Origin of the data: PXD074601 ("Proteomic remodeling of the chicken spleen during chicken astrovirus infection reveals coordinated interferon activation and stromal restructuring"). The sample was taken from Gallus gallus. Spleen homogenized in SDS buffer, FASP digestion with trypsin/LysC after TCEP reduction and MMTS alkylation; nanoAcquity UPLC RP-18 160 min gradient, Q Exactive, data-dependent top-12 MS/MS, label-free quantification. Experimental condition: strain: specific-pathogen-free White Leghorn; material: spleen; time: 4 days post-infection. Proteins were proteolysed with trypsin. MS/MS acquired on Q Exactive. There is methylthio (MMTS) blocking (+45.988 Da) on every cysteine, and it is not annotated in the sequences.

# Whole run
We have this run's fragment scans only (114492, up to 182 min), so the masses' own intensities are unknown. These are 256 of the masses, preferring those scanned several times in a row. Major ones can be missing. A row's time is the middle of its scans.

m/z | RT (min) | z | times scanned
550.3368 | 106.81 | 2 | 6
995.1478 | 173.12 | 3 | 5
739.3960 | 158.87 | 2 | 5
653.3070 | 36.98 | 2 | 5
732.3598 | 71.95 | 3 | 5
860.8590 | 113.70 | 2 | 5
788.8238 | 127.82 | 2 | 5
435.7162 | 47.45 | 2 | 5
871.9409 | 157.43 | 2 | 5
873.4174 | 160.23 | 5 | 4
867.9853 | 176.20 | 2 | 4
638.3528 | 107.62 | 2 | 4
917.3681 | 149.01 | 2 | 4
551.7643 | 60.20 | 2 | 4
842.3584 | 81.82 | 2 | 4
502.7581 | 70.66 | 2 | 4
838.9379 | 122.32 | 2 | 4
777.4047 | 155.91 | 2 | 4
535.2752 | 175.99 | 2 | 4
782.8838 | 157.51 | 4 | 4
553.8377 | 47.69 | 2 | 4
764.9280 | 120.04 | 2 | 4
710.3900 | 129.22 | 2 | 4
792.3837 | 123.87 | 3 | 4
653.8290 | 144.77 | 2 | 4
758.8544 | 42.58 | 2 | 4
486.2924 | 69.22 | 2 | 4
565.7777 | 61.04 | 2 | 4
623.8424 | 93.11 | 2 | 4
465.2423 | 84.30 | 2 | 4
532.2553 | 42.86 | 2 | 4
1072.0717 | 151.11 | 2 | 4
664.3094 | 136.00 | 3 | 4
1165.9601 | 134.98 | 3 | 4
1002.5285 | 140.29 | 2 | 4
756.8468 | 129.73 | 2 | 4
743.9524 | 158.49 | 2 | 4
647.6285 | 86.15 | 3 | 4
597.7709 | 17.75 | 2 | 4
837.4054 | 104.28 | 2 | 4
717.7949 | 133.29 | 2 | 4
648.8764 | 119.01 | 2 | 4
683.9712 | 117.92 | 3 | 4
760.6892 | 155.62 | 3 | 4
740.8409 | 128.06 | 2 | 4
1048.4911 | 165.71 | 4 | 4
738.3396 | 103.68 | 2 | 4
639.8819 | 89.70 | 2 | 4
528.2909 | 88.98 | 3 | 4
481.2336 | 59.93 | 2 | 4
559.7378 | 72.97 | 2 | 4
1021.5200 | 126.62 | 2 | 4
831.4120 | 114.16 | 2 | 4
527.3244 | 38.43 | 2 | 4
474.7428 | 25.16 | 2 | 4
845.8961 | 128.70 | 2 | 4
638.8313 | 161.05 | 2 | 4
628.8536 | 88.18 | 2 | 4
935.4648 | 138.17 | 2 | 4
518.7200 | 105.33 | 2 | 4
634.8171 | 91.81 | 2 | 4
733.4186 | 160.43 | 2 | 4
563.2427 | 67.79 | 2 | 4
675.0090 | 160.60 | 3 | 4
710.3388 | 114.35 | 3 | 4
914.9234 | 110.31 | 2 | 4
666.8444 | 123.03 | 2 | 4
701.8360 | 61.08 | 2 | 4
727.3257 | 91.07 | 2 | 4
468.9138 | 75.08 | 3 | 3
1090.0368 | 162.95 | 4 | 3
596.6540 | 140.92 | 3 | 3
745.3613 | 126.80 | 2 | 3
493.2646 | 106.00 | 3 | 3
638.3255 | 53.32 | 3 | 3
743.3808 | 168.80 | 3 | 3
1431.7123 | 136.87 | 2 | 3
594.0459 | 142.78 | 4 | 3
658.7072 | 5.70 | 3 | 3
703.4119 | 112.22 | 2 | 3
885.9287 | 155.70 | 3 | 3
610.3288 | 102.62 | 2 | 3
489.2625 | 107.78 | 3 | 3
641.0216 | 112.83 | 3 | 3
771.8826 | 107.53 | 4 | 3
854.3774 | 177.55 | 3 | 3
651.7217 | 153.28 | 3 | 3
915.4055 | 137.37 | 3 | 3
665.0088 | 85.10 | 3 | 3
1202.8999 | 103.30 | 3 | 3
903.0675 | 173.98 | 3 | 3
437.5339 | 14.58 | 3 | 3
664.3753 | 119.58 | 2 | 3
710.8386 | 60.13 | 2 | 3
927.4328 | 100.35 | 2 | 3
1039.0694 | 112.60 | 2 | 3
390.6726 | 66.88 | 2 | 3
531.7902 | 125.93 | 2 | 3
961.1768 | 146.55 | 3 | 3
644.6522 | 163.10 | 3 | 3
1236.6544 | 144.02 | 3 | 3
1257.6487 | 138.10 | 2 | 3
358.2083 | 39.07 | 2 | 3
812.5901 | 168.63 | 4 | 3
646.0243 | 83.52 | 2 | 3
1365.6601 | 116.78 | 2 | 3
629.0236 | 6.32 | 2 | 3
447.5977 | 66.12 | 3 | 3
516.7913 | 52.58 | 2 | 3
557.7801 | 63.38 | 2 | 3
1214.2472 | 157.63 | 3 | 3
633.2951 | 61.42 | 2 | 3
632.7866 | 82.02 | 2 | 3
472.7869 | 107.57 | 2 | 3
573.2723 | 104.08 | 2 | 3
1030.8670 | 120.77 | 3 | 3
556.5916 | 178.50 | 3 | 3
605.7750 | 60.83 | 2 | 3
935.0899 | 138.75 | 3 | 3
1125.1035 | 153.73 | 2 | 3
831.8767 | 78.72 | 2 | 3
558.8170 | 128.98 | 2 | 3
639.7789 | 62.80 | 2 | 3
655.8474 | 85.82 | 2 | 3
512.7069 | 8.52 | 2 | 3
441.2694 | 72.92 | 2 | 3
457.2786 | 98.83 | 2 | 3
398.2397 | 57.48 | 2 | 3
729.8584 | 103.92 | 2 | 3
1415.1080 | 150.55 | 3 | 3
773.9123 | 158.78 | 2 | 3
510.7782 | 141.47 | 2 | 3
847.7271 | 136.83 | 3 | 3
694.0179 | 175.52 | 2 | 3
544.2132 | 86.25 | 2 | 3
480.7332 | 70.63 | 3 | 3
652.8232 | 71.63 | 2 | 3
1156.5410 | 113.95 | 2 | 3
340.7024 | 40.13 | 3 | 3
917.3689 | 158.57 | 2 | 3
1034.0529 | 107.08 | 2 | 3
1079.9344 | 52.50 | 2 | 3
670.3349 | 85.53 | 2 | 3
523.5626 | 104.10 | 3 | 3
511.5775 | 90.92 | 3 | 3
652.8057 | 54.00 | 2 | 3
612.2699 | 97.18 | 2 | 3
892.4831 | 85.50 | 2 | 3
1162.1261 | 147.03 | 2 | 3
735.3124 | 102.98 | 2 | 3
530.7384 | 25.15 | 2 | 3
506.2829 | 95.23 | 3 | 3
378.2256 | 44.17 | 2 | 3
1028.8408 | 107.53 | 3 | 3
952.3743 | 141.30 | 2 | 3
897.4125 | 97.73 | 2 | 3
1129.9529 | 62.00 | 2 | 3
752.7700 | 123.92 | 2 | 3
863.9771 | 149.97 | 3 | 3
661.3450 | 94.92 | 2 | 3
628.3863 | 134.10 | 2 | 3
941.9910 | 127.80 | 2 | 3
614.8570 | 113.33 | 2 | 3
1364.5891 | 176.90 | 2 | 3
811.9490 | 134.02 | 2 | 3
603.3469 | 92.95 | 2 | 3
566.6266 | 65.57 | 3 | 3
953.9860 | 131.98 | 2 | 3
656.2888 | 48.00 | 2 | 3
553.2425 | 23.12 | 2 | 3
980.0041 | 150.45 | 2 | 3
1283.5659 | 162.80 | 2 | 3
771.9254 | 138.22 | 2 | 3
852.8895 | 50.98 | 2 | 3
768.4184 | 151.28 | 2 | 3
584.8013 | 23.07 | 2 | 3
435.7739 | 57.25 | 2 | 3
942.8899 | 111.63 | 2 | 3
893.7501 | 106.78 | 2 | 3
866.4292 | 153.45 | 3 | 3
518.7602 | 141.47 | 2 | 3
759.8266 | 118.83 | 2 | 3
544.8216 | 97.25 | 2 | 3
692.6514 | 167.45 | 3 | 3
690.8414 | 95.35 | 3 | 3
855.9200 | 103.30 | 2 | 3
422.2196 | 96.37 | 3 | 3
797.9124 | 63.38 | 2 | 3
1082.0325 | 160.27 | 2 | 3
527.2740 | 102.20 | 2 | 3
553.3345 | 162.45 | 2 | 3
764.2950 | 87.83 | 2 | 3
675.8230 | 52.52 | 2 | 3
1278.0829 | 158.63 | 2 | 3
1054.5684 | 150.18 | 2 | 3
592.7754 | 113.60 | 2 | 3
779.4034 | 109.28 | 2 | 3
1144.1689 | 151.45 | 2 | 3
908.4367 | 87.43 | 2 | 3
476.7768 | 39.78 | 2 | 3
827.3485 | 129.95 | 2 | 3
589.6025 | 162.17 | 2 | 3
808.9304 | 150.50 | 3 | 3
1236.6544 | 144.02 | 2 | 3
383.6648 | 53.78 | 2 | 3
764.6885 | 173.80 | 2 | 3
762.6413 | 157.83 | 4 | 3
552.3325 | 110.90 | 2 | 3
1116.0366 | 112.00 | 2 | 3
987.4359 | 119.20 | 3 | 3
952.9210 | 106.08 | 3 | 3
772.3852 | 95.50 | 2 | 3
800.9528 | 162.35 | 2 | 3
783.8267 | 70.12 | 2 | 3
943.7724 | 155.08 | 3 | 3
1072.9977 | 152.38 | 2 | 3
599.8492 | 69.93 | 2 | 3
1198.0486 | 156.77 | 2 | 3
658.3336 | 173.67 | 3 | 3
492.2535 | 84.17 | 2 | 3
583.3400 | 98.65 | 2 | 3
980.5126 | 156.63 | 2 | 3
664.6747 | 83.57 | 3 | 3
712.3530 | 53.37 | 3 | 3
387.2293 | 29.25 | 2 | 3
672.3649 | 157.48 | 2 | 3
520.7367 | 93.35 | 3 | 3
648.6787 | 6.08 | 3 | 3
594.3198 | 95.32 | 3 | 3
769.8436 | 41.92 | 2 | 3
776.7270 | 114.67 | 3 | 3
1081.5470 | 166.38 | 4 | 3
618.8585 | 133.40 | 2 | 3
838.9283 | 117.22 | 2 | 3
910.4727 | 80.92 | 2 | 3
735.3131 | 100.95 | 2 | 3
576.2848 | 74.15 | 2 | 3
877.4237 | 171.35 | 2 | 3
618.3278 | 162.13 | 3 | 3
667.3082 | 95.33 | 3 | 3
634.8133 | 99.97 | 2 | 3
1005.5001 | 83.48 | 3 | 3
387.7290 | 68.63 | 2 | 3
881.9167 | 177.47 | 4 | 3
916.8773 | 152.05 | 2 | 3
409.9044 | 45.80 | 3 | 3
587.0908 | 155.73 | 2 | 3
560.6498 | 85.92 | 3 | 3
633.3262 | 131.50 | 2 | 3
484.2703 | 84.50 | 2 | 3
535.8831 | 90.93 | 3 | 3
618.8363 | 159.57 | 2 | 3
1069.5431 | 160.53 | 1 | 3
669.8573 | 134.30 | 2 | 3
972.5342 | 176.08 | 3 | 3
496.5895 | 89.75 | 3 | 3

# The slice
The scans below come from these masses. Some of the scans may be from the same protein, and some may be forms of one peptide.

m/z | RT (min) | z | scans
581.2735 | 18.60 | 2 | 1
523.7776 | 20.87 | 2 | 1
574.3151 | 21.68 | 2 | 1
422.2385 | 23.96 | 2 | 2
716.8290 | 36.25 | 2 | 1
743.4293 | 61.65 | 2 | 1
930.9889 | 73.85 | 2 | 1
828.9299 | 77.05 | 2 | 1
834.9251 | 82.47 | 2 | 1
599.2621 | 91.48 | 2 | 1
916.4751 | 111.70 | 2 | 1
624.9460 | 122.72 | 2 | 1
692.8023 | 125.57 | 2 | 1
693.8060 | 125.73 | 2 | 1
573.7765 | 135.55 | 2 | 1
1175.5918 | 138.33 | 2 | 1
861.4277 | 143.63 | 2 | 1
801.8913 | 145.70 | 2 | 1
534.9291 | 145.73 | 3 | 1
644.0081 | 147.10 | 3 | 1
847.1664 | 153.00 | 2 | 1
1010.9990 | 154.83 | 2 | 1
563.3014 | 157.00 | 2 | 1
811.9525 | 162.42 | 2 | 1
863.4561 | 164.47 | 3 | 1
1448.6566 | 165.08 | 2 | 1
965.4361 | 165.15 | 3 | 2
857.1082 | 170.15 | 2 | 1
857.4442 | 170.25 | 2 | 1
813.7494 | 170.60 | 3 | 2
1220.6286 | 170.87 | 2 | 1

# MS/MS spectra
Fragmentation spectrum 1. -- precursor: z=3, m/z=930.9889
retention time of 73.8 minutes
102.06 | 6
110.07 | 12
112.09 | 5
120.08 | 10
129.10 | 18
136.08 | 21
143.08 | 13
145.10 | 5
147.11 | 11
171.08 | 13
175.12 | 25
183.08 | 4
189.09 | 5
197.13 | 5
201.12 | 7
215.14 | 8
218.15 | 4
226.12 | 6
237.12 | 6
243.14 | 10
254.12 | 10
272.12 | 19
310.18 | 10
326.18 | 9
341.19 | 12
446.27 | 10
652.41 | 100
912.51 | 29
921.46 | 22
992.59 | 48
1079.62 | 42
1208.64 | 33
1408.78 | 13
Possible identities: unassigned

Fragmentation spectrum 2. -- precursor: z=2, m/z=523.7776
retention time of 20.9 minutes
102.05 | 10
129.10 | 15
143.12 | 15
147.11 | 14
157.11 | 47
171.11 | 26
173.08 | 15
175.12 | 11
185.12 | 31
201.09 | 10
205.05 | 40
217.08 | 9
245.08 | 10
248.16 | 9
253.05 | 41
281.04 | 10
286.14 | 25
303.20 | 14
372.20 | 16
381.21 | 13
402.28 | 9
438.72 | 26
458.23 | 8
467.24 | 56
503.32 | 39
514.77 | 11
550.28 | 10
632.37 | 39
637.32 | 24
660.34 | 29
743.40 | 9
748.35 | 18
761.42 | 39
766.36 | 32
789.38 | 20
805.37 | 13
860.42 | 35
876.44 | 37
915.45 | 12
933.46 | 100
Possible identities:
1) AVDEDTLRK (confident, 98%)
Source protein: DExD/H-box helicase 60 (DDX60, A0A8V0XXQ5)
Fragment assignments: 102.05 is Imm-E; 143.12 is a2; 147.11 is y1; 171.11 is b2; 286.14 is b3; 381.21 is y6^2+; 438.72 is y7^2+; 514.77 is p-H2O^2+; 632.37 is y5; 743.40 is y6-H2O; 761.42 is y6; 876.44 is y7

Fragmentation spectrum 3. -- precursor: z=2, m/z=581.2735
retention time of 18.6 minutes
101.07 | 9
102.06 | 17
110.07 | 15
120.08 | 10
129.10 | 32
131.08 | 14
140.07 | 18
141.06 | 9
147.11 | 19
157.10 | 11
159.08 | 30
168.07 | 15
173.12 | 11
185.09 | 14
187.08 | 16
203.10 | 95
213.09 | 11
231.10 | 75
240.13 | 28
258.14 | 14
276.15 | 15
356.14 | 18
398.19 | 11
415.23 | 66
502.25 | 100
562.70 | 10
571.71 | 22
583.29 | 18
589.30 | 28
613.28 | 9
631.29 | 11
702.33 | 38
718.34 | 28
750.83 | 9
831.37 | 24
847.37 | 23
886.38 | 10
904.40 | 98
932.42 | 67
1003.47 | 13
Possible identities:
1) GTVGEESSPGNK (confident, 99%)
Source protein: WDFY family member 4 (WDFY4, A0A8V0Z5Y1)
Fragment assignments: 102.06 is Imm-E; 129.10 is y1-H2O; 131.08 is a2; 141.06 is b2-H2O; 159.08 is b2; 240.13 is b3-H2O; 258.14 is b3; 415.23 is y4; 589.30 is y6; 718.34 is y7; 847.37 is y8; 886.38 is y9-H2O; 904.40 is y9; 1003.47 is y10

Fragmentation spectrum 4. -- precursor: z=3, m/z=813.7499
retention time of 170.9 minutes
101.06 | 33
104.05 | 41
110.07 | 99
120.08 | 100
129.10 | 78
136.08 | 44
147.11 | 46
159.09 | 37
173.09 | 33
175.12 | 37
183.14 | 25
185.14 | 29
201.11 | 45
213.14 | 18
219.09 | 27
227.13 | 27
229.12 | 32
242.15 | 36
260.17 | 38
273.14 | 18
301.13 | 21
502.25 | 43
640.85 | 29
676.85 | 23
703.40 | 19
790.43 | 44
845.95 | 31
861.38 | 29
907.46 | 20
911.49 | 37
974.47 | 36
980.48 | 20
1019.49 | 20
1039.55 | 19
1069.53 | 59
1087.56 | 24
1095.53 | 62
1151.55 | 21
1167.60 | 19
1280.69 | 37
Possible identities:
1) GDLDSMLQWILQQHATENVLK (probable, 90%)
Source protein: WDFY family member 4 (WDFY4, A0A8V0Z5Y1)
Fragment assignments: 104.05 is Imm-M; 110.07 is Imm-H; 129.10 is y1-H2O; 147.11 is y1; 640.85 is y11^2+; 703.40 is y6; 790.43 is y13^2+; 845.95 is y14-NH3^2+; 911.49 is y8; 1039.55 is y9; 1167.60 is y10; 1280.69 is y11

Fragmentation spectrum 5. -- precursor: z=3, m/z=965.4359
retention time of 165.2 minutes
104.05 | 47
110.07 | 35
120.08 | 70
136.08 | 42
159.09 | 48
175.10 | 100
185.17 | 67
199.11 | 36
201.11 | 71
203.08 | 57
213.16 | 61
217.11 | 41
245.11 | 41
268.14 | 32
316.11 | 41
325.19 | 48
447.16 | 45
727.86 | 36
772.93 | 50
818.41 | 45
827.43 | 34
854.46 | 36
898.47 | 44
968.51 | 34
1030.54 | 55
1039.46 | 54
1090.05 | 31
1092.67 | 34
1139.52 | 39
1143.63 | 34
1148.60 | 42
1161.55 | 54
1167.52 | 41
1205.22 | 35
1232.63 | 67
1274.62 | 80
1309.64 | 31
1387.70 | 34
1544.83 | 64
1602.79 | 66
Possible identities:
1) MAEDLGSLGCFWTQGEWHNPLSLEK (possible, 60%)
Source protein: WDFY family member 4 (WDFY4, A0A8V0Z5Y1), if the peptide is right
Fragment assignments: 104.05 is Imm-M; 110.07 is Imm-H; 120.08 is Imm-F; 159.09 is Imm-W; 203.08 is b2; 316.11 is internal-AED; 325.19 is internal-NPL; 447.16 is b4; 1039.46 is y17^2+; 1139.52 is y19^2+; 1309.64 is y11

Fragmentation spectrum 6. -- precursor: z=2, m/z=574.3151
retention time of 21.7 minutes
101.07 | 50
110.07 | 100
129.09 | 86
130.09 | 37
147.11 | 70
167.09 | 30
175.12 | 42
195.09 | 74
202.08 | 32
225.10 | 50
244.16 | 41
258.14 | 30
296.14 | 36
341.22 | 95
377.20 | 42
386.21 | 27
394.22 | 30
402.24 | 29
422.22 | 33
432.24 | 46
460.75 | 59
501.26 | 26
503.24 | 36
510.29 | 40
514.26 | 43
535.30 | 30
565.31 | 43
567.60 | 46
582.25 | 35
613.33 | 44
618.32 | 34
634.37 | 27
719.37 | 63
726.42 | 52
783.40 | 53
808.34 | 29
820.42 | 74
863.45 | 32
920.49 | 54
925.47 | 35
Possible identities:
1) GAVGHIVHTEK (confident, 99%)
Source protein: WDFY family member 4 (WDFY4, A0A8V0Z5Y1)
Fragment assignments: 101.07 is a2; 110.07 is Imm-H; 130.09 is y1-NH3; 147.11 is y1; 195.09 is internal-GH; 377.20 is y3; 394.22 is a5; 422.22 is b5; 432.24 is y7^2+; 460.75 is y8^2+; 501.26 is b10^2+; 510.29 is y9^2+; 514.26 is y4; 535.30 is b6; 565.31 is p-H2O^2+; 613.33 is y5; 634.37 is b7; 726.42 is y6; 920.49 is y8

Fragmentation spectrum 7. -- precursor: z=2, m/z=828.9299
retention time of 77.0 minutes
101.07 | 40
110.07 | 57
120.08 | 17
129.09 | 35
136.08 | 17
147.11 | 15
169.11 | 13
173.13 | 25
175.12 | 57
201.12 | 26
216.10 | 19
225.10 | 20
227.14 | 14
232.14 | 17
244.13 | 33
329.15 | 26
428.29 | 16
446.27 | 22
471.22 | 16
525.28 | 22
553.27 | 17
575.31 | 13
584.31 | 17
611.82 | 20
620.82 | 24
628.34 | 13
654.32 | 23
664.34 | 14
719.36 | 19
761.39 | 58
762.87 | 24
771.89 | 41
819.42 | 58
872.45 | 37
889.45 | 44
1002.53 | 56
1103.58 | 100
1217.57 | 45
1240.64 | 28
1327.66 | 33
Possible identities:
1) LSQSHTLQWETLGR with an M+1 precursor (confident, 99%)
Source protein: WDFY family member 4 (WDFY4, A0A8V0Z5Y1)
Fragment assignments: 101.07 is Imm-Q; 110.07 is Imm-H; 173.13 is a2; 175.12 is y1; 201.12 is b2; 216.10 is internal-SQ; 232.14 is y2; 446.27 is y4; 525.28 is a5; 553.27 is b5; 575.31 is y5; 611.82 is y10-H2O^2+; 620.82 is y10^2+; 654.32 is b6; 664.34 is y11^2+; 719.36 is y12-H2O^2+; 761.39 is y6; 771.89 is y13^2+; 819.42 is p-H2O^2+; 889.45 is y7; 1002.53 is y8; 1103.58 is y9; 1240.64 is y10; 1327.66 is y11

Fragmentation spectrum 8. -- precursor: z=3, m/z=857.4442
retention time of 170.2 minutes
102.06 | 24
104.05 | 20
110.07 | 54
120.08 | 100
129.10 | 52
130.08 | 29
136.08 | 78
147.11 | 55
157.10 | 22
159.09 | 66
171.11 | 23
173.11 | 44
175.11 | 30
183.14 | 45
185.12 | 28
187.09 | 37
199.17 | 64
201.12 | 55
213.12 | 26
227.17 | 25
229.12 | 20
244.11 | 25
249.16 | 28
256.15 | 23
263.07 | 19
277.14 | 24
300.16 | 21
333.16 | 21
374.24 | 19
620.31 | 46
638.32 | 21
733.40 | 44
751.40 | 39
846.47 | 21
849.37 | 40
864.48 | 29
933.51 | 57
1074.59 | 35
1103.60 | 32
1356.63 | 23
Possible identities:
1) EGIVAGHWLENSTAGLSILMDNLK with an M+2 precursor (probable, 90%)
Source protein: WDFY family member 4 (WDFY4, A0A8V0Z5Y1)
Fragment assignments: 102.06 is a1; 104.05 is Imm-M; 110.07 is Imm-H; 129.10 is y1-H2O; 147.11 is y1; 159.09 is Imm-W; 300.16 is b3; 374.24 is y3; 620.31 is y5; 638.32 is b12-H2O^2+; 733.40 is y6; 846.47 is y7; 933.51 is y8; 1103.60 is y10

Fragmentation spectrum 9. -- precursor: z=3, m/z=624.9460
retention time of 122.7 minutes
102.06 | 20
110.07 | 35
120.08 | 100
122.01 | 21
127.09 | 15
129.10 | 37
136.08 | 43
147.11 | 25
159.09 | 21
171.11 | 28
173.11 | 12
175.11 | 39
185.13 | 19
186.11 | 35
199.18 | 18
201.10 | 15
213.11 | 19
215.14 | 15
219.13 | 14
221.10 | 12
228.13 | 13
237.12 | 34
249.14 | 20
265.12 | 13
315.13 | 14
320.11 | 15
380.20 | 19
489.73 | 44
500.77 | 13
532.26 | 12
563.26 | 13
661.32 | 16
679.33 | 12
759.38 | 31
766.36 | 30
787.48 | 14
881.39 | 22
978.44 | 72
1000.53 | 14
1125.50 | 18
Possible identities:
1) LGCLNAEFPDSFGHYR with an M+1 precursor (confident, 99%)
Source protein: Alpha-1,6-mannosyl-glycoprotein 2-beta-N-acetylglucosaminyltransferase (MGAT2, A0A8V0ZJD2)
Fragment assignments: 102.06 is Imm-E; 110.07 is Imm-H; 120.08 is Imm-F; 136.08 is Imm-Y; 171.11 is b2; 228.13 is internal-LN; 315.13 is internal-NAE; 320.11 is b3; 489.73 is y8^2+; 532.26 is y4; 563.26 is y9^2+; 679.33 is y5; 766.36 is y6; 881.39 is y7; 978.44 is y8; 1125.50 is y9

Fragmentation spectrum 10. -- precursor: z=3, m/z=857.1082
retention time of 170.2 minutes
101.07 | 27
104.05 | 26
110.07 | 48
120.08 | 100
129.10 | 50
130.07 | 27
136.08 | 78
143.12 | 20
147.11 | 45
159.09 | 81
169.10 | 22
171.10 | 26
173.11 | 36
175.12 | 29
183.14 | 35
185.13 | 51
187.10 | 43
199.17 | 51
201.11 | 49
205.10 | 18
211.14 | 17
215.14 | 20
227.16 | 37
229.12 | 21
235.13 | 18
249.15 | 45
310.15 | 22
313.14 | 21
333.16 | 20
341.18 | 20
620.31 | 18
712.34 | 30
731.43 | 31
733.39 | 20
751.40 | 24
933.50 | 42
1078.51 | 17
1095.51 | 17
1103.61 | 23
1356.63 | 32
Possible identities:
1) EGIVAGHWLENSTAGLSILMDNLK with an M+1 precursor (possible, 55%)
Source protein: WDFY family member 4 (WDFY4, A0A8V0Z5Y1), if the peptide is right
Fragment assignments: 104.05 is Imm-M; 110.07 is Imm-H; 159.09 is Imm-W; 620.31 is y5; 733.39 is y6; 933.50 is y8; 1103.61 is y10

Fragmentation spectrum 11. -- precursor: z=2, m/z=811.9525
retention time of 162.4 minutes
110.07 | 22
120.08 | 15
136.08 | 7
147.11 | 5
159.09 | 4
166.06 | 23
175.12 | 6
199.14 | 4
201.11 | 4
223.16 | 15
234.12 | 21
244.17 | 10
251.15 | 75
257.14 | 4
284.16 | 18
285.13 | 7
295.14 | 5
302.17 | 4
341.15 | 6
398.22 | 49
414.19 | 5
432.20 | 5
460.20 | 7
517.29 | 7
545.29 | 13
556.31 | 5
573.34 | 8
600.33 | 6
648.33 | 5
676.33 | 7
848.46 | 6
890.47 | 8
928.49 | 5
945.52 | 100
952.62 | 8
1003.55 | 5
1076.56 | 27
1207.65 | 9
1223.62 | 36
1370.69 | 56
Possible identities:
1) STILGFISNFGQIPK with an M+1 precursor (likely, 80%)
Source protein: WDFY family member 4 (WDFY4, A0A8V0Z5Y1), if the peptide is right
Fragment assignments: 120.08 is Imm-F; 147.11 is y1; 244.17 is y2; 284.16 is b3-H2O; 302.17 is b3; 890.47 is y8; 1003.55 is y9; 1207.65 is y11

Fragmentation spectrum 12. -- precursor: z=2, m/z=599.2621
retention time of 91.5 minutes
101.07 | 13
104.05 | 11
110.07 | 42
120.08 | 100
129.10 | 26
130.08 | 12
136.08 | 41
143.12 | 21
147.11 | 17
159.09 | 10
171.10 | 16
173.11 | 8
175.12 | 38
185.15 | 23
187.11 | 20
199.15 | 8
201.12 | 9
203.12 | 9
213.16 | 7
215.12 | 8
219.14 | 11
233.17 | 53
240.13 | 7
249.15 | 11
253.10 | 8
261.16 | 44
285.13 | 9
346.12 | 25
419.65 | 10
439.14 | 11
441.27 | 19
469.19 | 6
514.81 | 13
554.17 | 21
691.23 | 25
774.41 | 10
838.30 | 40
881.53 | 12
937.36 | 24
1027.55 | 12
Possible identities:
1) FLVFHDCDR (confident, 99%)
Source protein: WDFY family member 4 (WDFY4, A0A8V0Z5Y1)
Fragment assignments: 110.07 is Imm-H; 120.08 is Imm-F; 213.16 is internal-LV; 233.17 is a2; 261.16 is b2; 285.13 is internal-FH; 346.12 is y5^2+; 419.65 is y6^2+; 439.14 is y3; 469.19 is y7^2+; 554.17 is y4; 691.23 is y5; 838.30 is y6; 937.36 is y7

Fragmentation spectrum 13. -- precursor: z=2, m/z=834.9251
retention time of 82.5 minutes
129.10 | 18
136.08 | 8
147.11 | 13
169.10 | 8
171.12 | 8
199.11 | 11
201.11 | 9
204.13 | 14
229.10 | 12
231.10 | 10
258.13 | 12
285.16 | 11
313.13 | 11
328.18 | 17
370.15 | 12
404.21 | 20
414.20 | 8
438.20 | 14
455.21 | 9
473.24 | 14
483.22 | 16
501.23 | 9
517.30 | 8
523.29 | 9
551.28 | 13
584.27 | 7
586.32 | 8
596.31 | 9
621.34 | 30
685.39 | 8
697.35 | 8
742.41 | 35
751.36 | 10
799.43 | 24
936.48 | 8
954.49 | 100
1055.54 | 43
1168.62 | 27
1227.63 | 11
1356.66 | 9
Possible identities:
1) GGSEGLLTPDGPAIAEGK (confident, 99%)
Source protein: WDFY family member 4 (WDFY4, A0A8V0Z5Y1)
Fragment assignments: 147.11 is y1; 204.13 is y2; 404.21 is y4; 438.20 is internal-PDGPA; 473.24 is a6; 483.22 is b6-H2O; 501.23 is b6; 517.30 is y5; 551.28 is internal-PDGPAI; 596.31 is b7-H2O; 685.39 is y7; 697.35 is b8-H2O; 742.41 is y8; 936.48 is y10-H2O; 954.49 is y10; 1055.54 is y11; 1168.62 is y12

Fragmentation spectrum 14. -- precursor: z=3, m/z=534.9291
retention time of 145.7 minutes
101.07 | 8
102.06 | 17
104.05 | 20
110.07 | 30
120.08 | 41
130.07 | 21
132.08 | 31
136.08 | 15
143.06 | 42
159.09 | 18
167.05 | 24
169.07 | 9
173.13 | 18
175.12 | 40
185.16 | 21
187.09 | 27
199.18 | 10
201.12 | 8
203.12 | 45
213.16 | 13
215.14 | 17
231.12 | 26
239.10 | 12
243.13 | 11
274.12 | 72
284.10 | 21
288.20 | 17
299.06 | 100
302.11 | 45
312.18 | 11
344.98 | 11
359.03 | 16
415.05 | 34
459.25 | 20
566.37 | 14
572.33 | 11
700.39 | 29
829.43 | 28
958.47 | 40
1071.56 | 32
Possible identities:
1) DWMVLEEQLFHR (confident, 99%)
Source protein: WDFY family member 4 (WDFY4, A0A8V0Z5Y1)
Fragment assignments: 101.07 is Imm-Q; 102.06 is Imm-E; 104.05 is Imm-M; 110.07 is Imm-H; 120.08 is Imm-F; 159.09 is Imm-W; 175.12 is y1; 203.12 is internal-MV-CO; 213.16 is internal-VL; 215.14 is internal-LE-CO; 231.12 is internal-MV; 243.13 is internal-LE; 274.12 is a2; 284.10 is b2-H2O; 302.11 is b2; 312.18 is y2; 459.25 is y3; 572.33 is y4; 700.39 is y5; 829.43 is y6; 958.47 is y7; 1071.56 is y8

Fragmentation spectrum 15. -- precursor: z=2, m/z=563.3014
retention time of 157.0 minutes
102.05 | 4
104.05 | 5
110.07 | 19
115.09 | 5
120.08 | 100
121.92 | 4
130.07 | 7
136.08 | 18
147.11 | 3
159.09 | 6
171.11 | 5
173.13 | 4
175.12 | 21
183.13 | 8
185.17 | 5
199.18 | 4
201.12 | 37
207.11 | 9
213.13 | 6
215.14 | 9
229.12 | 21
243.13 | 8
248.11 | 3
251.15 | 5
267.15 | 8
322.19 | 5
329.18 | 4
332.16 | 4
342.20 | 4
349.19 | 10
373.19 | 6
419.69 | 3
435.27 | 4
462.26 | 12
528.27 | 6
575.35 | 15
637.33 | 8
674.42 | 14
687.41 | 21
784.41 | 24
Possible identities:
1) DLLFSDIFR (confident, 99%)
Source protein: WDFY family member 4 (WDFY4, A0A8V0Z5Y1)
Fragment assignments: 120.08 is Imm-F; 175.12 is y1; 201.12 is a2; 229.12 is b2; 322.19 is y2; 342.20 is b3; 435.27 is y3; 637.33 is y5; 784.41 is y6

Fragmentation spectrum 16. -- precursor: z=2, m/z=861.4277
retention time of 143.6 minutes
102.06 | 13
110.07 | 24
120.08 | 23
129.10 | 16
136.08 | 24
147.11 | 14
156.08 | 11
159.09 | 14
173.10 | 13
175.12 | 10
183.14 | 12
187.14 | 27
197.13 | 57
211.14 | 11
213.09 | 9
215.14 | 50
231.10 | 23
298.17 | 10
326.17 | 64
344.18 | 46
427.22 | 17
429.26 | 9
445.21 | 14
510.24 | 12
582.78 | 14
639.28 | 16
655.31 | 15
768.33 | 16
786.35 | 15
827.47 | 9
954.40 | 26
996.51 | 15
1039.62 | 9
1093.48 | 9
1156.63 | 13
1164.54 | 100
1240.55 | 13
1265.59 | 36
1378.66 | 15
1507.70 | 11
Possible identities:
1) ITEITPLWEEMMTK (confident, 99%)
Source protein: WDFY family member 4 (WDFY4, A0A8V0Z5Y1)
Fragment assignments: 102.06 is Imm-E; 159.09 is Imm-W; 187.14 is a2; 197.13 is b2-H2O; 215.14 is b2; 231.10 is internal-TE; 326.17 is b3-H2O; 344.18 is b3; 510.24 is y4; 582.78 is y9^2+; 639.28 is y5; 655.31 is internal-PLWEE; 768.33 is y6; 786.35 is internal-PLWEEM; 954.40 is y7; 1164.54 is y9; 1265.59 is y10; 1378.66 is y11; 1507.70 is y12

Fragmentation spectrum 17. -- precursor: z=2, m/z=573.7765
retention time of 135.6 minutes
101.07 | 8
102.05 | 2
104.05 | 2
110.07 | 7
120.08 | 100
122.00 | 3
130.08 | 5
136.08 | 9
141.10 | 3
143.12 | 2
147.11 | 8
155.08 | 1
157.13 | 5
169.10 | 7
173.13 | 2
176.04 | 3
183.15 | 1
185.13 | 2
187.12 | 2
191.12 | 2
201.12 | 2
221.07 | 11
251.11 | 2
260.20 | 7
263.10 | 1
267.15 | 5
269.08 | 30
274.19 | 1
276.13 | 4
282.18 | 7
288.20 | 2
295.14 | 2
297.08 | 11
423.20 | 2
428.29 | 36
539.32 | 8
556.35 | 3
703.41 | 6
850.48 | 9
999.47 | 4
Possible identities:
1) FCFFQPALK (confident, 99%)
Source protein: WDFY family member 4 (WDFY4, A0A8V0Z5Y1)
Fragment assignments: 101.07 is Imm-Q; 120.08 is Imm-F; 141.10 is internal-PA-CO; 147.11 is y1; 157.13 is internal-AL-CO; 169.10 is internal-PA; 185.13 is internal-AL; 260.20 is y2; 267.15 is internal-FF-CO; 269.08 is a2; 276.13 is internal-FQ; 282.18 is internal-PAL; 295.14 is internal-FF; 423.20 is internal-FFQ; 428.29 is y4; 539.32 is y5-NH3; 556.35 is y5; 703.41 is y6; 850.48 is y7; 999.47 is y8

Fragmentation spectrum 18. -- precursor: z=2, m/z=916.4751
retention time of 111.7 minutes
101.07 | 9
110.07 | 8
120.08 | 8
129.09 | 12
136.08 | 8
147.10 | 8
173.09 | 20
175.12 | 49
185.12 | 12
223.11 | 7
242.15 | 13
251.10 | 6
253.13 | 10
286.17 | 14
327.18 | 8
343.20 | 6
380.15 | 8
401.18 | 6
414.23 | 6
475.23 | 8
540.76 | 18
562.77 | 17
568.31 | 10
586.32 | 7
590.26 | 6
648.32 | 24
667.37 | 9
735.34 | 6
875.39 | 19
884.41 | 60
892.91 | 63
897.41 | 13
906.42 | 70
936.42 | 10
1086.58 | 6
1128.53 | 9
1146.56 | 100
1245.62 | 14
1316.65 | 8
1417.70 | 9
Possible identities:
1) TALQTAVPLSNSPWMSK with an M+1 precursor (confident, 99%)
Source protein: WDFY family member 4 (WDFY4, A0A8V0Z5Y1)
Fragment assignments: 101.07 is Imm-Q; 173.09 is b2; 343.20 is internal-LQT; 414.23 is b4; 568.31 is b6-H2O; 586.32 is b6; 648.32 is y5; 667.37 is b7-H2O; 735.34 is y6; 936.42 is y8; 1128.53 is y10-H2O; 1146.56 is y10; 1245.62 is y11; 1316.65 is y12; 1417.70 is y13

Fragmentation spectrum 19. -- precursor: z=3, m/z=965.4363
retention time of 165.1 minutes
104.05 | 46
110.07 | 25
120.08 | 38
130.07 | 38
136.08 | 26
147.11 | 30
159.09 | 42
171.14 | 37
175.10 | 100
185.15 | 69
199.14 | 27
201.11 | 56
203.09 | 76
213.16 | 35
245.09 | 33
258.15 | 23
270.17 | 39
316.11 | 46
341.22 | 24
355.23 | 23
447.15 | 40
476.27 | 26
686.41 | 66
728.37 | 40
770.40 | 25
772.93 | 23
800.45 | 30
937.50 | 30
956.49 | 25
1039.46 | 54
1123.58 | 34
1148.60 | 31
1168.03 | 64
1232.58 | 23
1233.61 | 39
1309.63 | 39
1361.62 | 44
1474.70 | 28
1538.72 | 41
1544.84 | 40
Possible identities:
1) MAEDLGSLGCFWTQGEWHNPLSLEK (probable, 90%)
Source protein: WDFY family member 4 (WDFY4, A0A8V0Z5Y1)
Fragment assignments: 104.05 is Imm-M; 110.07 is Imm-H; 120.08 is Imm-F; 147.11 is y1; 159.09 is Imm-W; 203.09 is b2; 258.15 is y2-H2O; 316.11 is internal-AED; 447.15 is b4; 476.27 is y4; 686.41 is y6; 800.45 is y7; 937.50 is y8; 1039.46 is y17^2+; 1123.58 is y9; 1168.03 is y20^2+; 1309.63 is y11

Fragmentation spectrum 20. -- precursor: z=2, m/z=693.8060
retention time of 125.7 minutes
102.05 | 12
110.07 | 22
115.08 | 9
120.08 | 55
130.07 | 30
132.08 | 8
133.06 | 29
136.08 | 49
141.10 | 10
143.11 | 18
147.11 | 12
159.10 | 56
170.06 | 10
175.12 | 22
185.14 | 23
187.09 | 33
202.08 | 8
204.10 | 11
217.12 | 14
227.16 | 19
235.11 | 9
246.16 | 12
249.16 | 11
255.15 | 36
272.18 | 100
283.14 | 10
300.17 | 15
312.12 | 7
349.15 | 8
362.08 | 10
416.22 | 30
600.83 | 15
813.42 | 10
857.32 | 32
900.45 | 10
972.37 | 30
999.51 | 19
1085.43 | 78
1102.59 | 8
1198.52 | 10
Possible identities:
1) WILDCYEGPSR with an M+2 precursor (confident, 99%)
Source protein: WDFY family member 4 (WDFY4, A0A8V0Z5Y1)
Fragment assignments: 102.05 is Imm-E; 136.08 is Imm-Y; 175.12 is y1; 272.18 is a2; 300.17 is b2; 416.22 is y4; 857.32 is y7; 972.37 is y8; 1085.43 is y9; 1198.52 is y10

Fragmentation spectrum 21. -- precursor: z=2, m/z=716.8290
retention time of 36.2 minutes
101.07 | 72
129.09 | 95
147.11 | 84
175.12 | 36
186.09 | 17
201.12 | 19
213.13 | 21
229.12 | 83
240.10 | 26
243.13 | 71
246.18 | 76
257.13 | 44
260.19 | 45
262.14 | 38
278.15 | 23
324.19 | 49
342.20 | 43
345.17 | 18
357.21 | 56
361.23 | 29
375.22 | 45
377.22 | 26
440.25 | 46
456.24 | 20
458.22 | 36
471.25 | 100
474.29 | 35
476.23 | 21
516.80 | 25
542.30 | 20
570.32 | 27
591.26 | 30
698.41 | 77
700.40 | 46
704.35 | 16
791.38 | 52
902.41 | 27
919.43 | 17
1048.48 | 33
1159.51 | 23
Possible identities:
1) AGQQEQSLDDVDK (confident, 99%)
Source protein: WDFY family member 4 (WDFY4, A0A8V0Z5Y1)
Fragment assignments: 101.07 is a2; 147.11 is y1; 240.10 is b3-NH3; 257.13 is b3; 262.14 is y2; 458.22 is y4-H2O; 476.23 is y4; 591.26 is y5; 704.35 is y6; 791.38 is y7; 902.41 is y8-NH3; 919.43 is y8; 1048.48 is y9; 1159.51 is y10-NH3

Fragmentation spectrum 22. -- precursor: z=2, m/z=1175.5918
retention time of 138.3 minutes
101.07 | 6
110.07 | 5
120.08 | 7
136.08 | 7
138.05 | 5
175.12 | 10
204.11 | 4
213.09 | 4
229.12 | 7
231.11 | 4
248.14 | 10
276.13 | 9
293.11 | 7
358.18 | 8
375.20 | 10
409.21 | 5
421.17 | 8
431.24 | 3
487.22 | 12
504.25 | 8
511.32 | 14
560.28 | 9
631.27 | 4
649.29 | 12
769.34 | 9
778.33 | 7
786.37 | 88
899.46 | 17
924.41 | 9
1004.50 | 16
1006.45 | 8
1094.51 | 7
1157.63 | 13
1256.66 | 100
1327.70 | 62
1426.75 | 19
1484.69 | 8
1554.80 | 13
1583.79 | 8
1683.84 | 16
Possible identities:
1) QFVEYEQVAPFLIPEEQQR (confident, 99%)
Source protein: WDFY family member 4 (WDFY4, A0A8V0Z5Y1)
Fragment assignments: 101.07 is a1; 120.08 is Imm-F; 136.08 is Imm-Y; 175.12 is y1; 229.12 is internal-VE; 248.14 is a2; 276.13 is b2; 293.11 is internal-EY; 358.18 is b3-NH3; 375.20 is b3; 421.17 is internal-YEQ; 431.24 is y3; 487.22 is b4-NH3; 504.25 is b4; 560.28 is y4; 769.34 is y6-NH3; 778.33 is b6-H2O; 786.37 is y6; 899.46 is y7; 924.41 is b7; 1006.45 is b8-NH3; 1094.51 is b9; 1256.66 is y10; 1327.70 is y11; 1426.75 is y12

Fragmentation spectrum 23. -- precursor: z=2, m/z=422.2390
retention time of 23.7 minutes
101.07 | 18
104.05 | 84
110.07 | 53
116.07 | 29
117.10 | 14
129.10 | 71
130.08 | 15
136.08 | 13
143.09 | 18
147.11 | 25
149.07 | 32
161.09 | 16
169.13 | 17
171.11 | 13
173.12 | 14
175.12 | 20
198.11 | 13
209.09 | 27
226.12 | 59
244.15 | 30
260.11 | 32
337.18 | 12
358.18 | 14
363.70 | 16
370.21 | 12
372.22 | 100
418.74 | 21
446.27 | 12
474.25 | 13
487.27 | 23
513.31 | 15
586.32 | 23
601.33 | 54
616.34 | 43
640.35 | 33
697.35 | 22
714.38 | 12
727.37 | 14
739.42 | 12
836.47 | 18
Possible identities:
1) VQAVNGAGK (unlikely, 25%)
2) VQELQAR (unlikely, 15%)
Source protein: Neuronal-glial cell adhesion molecule (Q03696), if the peptide is right
Fragment assignments, taking the likeliest candidate: 147.11 is y1; 616.34 is y7; 640.35 is b7; 697.35 is b8; 727.37 is y8-NH3

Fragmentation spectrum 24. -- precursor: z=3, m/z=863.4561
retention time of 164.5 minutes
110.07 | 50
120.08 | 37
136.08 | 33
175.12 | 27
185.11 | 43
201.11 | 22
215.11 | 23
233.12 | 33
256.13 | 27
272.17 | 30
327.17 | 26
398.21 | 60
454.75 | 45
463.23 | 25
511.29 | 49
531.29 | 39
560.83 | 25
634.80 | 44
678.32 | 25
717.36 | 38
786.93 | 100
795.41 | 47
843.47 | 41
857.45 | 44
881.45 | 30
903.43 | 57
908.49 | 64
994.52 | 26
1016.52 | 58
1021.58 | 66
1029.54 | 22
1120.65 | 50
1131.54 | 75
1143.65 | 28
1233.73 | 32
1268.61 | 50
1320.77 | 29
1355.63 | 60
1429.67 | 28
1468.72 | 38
Possible identities:
1) RAPGVENALLVLSHDLWADELNR (confident, 99%)
Source protein: Alpha-1,6-mannosyl-glycoprotein 2-beta-N-acetylglucosaminyltransferase (MGAT2, A0A8V0ZJD2)
Fragment assignments: 110.07 is Imm-H; 175.12 is y1; 398.21 is b8^2+; 454.75 is b9^2+; 511.29 is b10^2+; 531.29 is y4; 560.83 is b11^2+; 634.80 is y10^2+; 678.32 is y11^2+; 717.36 is y6; 786.93 is b15^2+; 795.41 is b8; 843.47 is b16^2+; 857.45 is p-H2O^3+; 903.43 is y7; 908.49 is b9; 1016.52 is y8; 1021.58 is b10; 1029.54 is b19^2+; 1120.65 is b11; 1131.54 is y9; 1233.73 is b12; 1268.61 is y10; 1320.77 is b13; 1355.63 is y11; 1468.72 is y12

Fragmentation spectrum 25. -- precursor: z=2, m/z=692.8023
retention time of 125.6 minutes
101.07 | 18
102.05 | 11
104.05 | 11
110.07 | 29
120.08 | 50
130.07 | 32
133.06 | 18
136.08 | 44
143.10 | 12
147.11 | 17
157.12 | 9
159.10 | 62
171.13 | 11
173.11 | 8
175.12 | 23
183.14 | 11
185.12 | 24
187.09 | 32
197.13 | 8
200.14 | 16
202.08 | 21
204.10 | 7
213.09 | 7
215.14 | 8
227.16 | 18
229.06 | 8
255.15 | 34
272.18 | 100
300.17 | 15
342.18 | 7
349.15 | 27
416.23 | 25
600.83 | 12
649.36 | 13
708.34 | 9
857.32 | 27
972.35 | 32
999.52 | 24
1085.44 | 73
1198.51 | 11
Possible identities:
1) WILDCYEGPSR (confident, 99%)
Source protein: WDFY family member 4 (WDFY4, A0A8V0Z5Y1)
Fragment assignments: 102.05 is Imm-E; 136.08 is Imm-Y; 175.12 is y1; 272.18 is a2; 300.17 is b2; 342.18 is y3-NH3; 416.23 is y4; 708.34 is y6; 857.32 is y7; 972.35 is y8; 1085.44 is y9; 1198.51 is y10

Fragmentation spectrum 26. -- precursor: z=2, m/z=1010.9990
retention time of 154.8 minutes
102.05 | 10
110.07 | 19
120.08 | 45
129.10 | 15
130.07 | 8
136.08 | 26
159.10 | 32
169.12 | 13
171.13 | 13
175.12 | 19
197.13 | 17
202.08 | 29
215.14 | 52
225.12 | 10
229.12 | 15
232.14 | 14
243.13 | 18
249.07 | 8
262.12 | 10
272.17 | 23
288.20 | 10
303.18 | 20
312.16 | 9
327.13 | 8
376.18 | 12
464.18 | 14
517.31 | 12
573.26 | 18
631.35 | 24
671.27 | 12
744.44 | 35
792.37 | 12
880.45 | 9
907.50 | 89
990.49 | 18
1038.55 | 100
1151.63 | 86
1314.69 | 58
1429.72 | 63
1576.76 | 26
Possible identities:
1) EISNFDYLMYLNTLAGR with an M+1 precursor (confident, 99%)
Source protein: WDFY family member 4 (WDFY4, A0A8V0Z5Y1)
Fragment assignments: 102.05 is a1; 120.08 is Imm-F; 136.08 is Imm-Y; 175.12 is y1; 202.08 is internal-SN; 215.14 is a2; 225.12 is b2-H2O; 232.14 is y2; 243.13 is b2; 262.12 is internal-NF; 303.18 is y3; 312.16 is b3-H2O; 464.18 is internal-SNFD; 517.31 is y5; 573.26 is b5-H2O; 631.35 is y6; 744.44 is y7; 907.50 is y8; 1038.55 is y9; 1151.63 is y10; 1314.69 is y11; 1429.72 is y12; 1576.76 is y13

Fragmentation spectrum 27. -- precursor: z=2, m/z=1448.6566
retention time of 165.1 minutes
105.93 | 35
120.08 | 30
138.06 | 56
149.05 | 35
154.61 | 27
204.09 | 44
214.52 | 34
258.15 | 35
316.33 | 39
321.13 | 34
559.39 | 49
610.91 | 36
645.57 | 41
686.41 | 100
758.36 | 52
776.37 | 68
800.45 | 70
Possible identities:
1) MAEDLGSLGCFWTQGEWHNPLSLEK with an M+2 precursor (possible, 60%)
Source protein: WDFY family member 4 (WDFY4, A0A8V0Z5Y1), if the peptide is right
Fragment assignments: 120.08 is Imm-F; 258.15 is y2-H2O; 686.41 is y6; 800.45 is y7

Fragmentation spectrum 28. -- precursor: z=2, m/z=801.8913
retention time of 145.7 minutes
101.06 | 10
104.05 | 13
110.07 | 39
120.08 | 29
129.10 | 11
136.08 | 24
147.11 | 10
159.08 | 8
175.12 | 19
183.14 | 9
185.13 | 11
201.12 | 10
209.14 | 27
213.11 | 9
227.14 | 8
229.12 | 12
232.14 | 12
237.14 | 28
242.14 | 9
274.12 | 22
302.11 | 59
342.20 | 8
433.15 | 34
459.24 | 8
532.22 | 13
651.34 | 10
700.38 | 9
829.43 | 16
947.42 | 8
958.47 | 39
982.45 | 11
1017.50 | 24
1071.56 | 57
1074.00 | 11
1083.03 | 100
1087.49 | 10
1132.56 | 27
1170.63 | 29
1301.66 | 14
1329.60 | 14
The same neutral mass as scan 14, in a different charge state and at about the same time. The peaks in common include that scan's b2, y1, y3, y5, y6, y7 and y8.
Possible identities:
1) DWMVLEEQLFHR (confident, 99%)
Source protein: WDFY family member 4 (WDFY4, A0A8V0Z5Y1)
Fragment assignments: 104.05 is Imm-M; 110.07 is Imm-H; 120.08 is Imm-F; 175.12 is y1; 274.12 is a2; 302.11 is b2; 342.20 is internal-VLE; 433.15 is b3; 459.24 is y3; 532.22 is b4; 651.34 is y10^2+; 700.38 is y5; 829.43 is y6; 958.47 is y7; 1071.56 is y8; 1170.63 is y9; 1301.66 is y10

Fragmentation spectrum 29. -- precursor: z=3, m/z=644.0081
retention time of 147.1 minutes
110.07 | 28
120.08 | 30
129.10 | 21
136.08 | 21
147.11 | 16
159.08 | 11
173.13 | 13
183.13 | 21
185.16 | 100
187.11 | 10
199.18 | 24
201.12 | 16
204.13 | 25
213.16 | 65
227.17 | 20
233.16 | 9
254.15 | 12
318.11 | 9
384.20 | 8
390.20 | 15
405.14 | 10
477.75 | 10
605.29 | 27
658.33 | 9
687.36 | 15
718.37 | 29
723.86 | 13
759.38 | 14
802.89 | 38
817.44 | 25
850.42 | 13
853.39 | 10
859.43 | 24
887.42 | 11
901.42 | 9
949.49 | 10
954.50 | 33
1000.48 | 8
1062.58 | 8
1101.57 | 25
Possible identities:
1) VLLSAMDVFHVISQGEGK (confident, 99%)
Source protein: WDFY family member 4 (WDFY4, A0A8V0Z5Y1)
Fragment assignments: 110.07 is Imm-H; 120.08 is Imm-F; 129.10 is y1-H2O; 147.11 is y1; 185.16 is a2; 204.13 is y2; 213.16 is b2; 227.17 is internal-LL; 318.11 is internal-AMD; 384.20 is internal-VFH; 390.20 is y4; 405.14 is internal-SAMD; 477.75 is y9^2+; 605.29 is y6; 658.33 is y12^2+; 718.37 is y7; 723.86 is y13^2+; 759.38 is y14^2+; 802.89 is y15^2+; 817.44 is y8; 850.42 is y16-H2O^2+; 859.43 is y16^2+; 954.50 is y9; 1101.57 is y10

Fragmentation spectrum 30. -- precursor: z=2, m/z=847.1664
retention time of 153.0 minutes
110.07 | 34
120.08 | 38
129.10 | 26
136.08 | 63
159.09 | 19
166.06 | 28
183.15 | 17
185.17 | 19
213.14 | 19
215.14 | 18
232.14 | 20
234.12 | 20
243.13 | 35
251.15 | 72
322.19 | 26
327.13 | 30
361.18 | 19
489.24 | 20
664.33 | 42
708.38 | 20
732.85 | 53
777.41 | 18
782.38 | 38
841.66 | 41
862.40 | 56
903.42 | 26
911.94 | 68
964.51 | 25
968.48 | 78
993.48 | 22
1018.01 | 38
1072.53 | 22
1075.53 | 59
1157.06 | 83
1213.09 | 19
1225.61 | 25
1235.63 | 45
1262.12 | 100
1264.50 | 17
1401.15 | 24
Possible identities: no reliable match

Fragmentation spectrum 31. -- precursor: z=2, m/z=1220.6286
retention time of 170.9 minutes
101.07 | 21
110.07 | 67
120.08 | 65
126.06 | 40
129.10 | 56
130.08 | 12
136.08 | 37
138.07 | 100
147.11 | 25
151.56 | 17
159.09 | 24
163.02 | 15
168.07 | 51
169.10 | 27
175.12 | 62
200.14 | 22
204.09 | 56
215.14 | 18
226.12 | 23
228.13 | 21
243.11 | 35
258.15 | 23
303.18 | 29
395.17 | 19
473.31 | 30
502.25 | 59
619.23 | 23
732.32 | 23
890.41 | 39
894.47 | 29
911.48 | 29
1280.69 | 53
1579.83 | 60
Possible identities:
1) GDLDSMLQWILQQHATENVLK with an M+1 precursor (likely, 80%)
Source protein: WDFY family member 4 (WDFY4, A0A8V0Z5Y1), if the peptide is right
Fragment assignments: 101.07 is Imm-Q; 110.07 is Imm-H; 129.10 is y1-H2O; 147.11 is y1; 159.09 is Imm-W; 258.15 is a3; 473.31 is y4; 619.23 is b6; 732.32 is b7; 894.47 is y8-NH3; 911.48 is y8; 1280.69 is y11; 1579.83 is y13

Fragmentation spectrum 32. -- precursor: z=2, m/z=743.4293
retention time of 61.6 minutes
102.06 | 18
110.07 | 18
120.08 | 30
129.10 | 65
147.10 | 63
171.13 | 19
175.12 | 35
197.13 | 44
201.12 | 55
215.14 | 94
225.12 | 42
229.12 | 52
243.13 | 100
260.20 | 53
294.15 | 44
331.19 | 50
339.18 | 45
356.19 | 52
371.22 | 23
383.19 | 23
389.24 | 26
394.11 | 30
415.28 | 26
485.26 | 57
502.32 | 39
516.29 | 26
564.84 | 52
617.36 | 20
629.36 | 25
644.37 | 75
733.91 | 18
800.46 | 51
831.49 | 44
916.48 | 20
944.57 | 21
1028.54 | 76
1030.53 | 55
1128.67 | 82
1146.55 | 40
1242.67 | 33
Possible identities:
1) ELNPSLTLTGKPSK with an M+1 precursor (likely, 75%)
Source protein: WDFY family member 4 (WDFY4, A0A8V0Z5Y1), if the peptide is right
Fragment assignments: 102.06 is a1; 215.14 is a2; 225.12 is b2-H2O; 243.13 is b2; 331.19 is y3; 564.84 is y11^2+; 617.36 is y6; 733.91 is p-H2O^2+; 831.49 is y8; 944.57 is y9; 1128.67 is y11

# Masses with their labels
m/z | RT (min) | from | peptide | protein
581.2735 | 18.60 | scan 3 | GTVGEESSPGNK | WDFY4
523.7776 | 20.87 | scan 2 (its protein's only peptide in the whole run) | AVDEDTLRK | DDX60 (rests on one peptide)
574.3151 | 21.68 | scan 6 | GAVGHIVHTEK | WDFY4
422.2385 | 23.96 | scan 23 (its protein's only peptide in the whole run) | VQAVNGAGK (only a guess) | Neuronal-glial cell adhesion molecule (Q03696), if the peptide is right (rests on one peptide)
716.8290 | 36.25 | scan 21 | AGQQEQSLDDVDK | WDFY4
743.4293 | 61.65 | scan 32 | ELNPSLTLTGKPSK with an M+1 precursor (uncertain) | WDFY4, if the peptide is right
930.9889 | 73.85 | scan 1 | unknown | -
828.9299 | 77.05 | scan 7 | LSQSHTLQWETLGR with an M+1 precursor | WDFY4
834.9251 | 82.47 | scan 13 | GGSEGLLTPDGPAIAEGK | WDFY4
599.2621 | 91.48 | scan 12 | FLVFHDCDR | WDFY4
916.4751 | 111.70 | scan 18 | TALQTAVPLSNSPWMSK with an M+1 precursor | WDFY4
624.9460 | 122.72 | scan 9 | LGCLNAEFPDSFGHYR with an M+1 precursor | MGAT2
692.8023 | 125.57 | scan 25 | WILDCYEGPSR | WDFY4
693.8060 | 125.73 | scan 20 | WILDCYEGPSR with an M+2 precursor | WDFY4
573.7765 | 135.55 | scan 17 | FCFFQPALK | WDFY4
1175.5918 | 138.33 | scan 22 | QFVEYEQVAPFLIPEEQQR | WDFY4
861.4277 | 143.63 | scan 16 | ITEITPLWEEMMTK | WDFY4
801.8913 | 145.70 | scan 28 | DWMVLEEQLFHR | WDFY4
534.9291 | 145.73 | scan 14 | DWMVLEEQLFHR | WDFY4
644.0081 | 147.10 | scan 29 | VLLSAMDVFHVISQGEGK | WDFY4
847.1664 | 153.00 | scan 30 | unknown | -
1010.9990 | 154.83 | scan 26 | EISNFDYLMYLNTLAGR with an M+1 precursor | WDFY4
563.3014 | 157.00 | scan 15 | DLLFSDIFR | WDFY4
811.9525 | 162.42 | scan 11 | STILGFISNFGQIPK with an M+1 precursor (uncertain) | WDFY4, if the peptide is right
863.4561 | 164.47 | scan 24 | RAPGVENALLVLSHDLWADELNR | MGAT2
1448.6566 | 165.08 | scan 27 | MAEDLGSLGCFWTQGEWHNPLSLEK with an M+2 precursor (uncertain) | WDFY4, if the peptide is right
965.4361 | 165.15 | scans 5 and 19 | MAEDLGSLGCFWTQGEWHNPLSLEK | WDFY4
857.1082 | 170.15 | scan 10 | EGIVAGHWLENSTAGLSILMDNLK with an M+1 precursor (uncertain) | WDFY4, if the peptide is right
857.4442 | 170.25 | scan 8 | EGIVAGHWLENSTAGLSILMDNLK with an M+2 precursor | WDFY4
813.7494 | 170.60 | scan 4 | GDLDSMLQWILQQHATENVLK | WDFY4
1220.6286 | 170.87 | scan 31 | GDLDSMLQWILQQHATENVLK with an M+1 precursor (uncertain) | WDFY4, if the peptide is right

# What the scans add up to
- Scans 3, 4, 6, 7, 8, 12, 13, 14, 15, 16, 17, 18, 19, 20, 21, 22, 25, 26, 28 and 29: 18 peptides of WDFY family member 4 (WDFY4, A0A8V0Z5Y1). These scans cover residues 18-30, 44-76, 507-515, 721-745, 989-1005, 1680-1703, 1757-1777, 1853-1870, 1936-1953, 2171-2184, 2275-2286, 2301-2311, 2509-2517, 2524-2532, 2561-2577, 2881-2891 and 3124-3135 of its 3191 residues. Scans 5, 10, 11, 27, 31 and 32 may belong here too.
- Scans 9 and 24: 2 peptides of Alpha-1,6-mannosyl-glycoprotein 2-beta-N-acetylglucosaminyltransferase (MGAT2, A0A8V0ZJD2). These scans cover residues 67-89 and 135-150 of its 375 residues.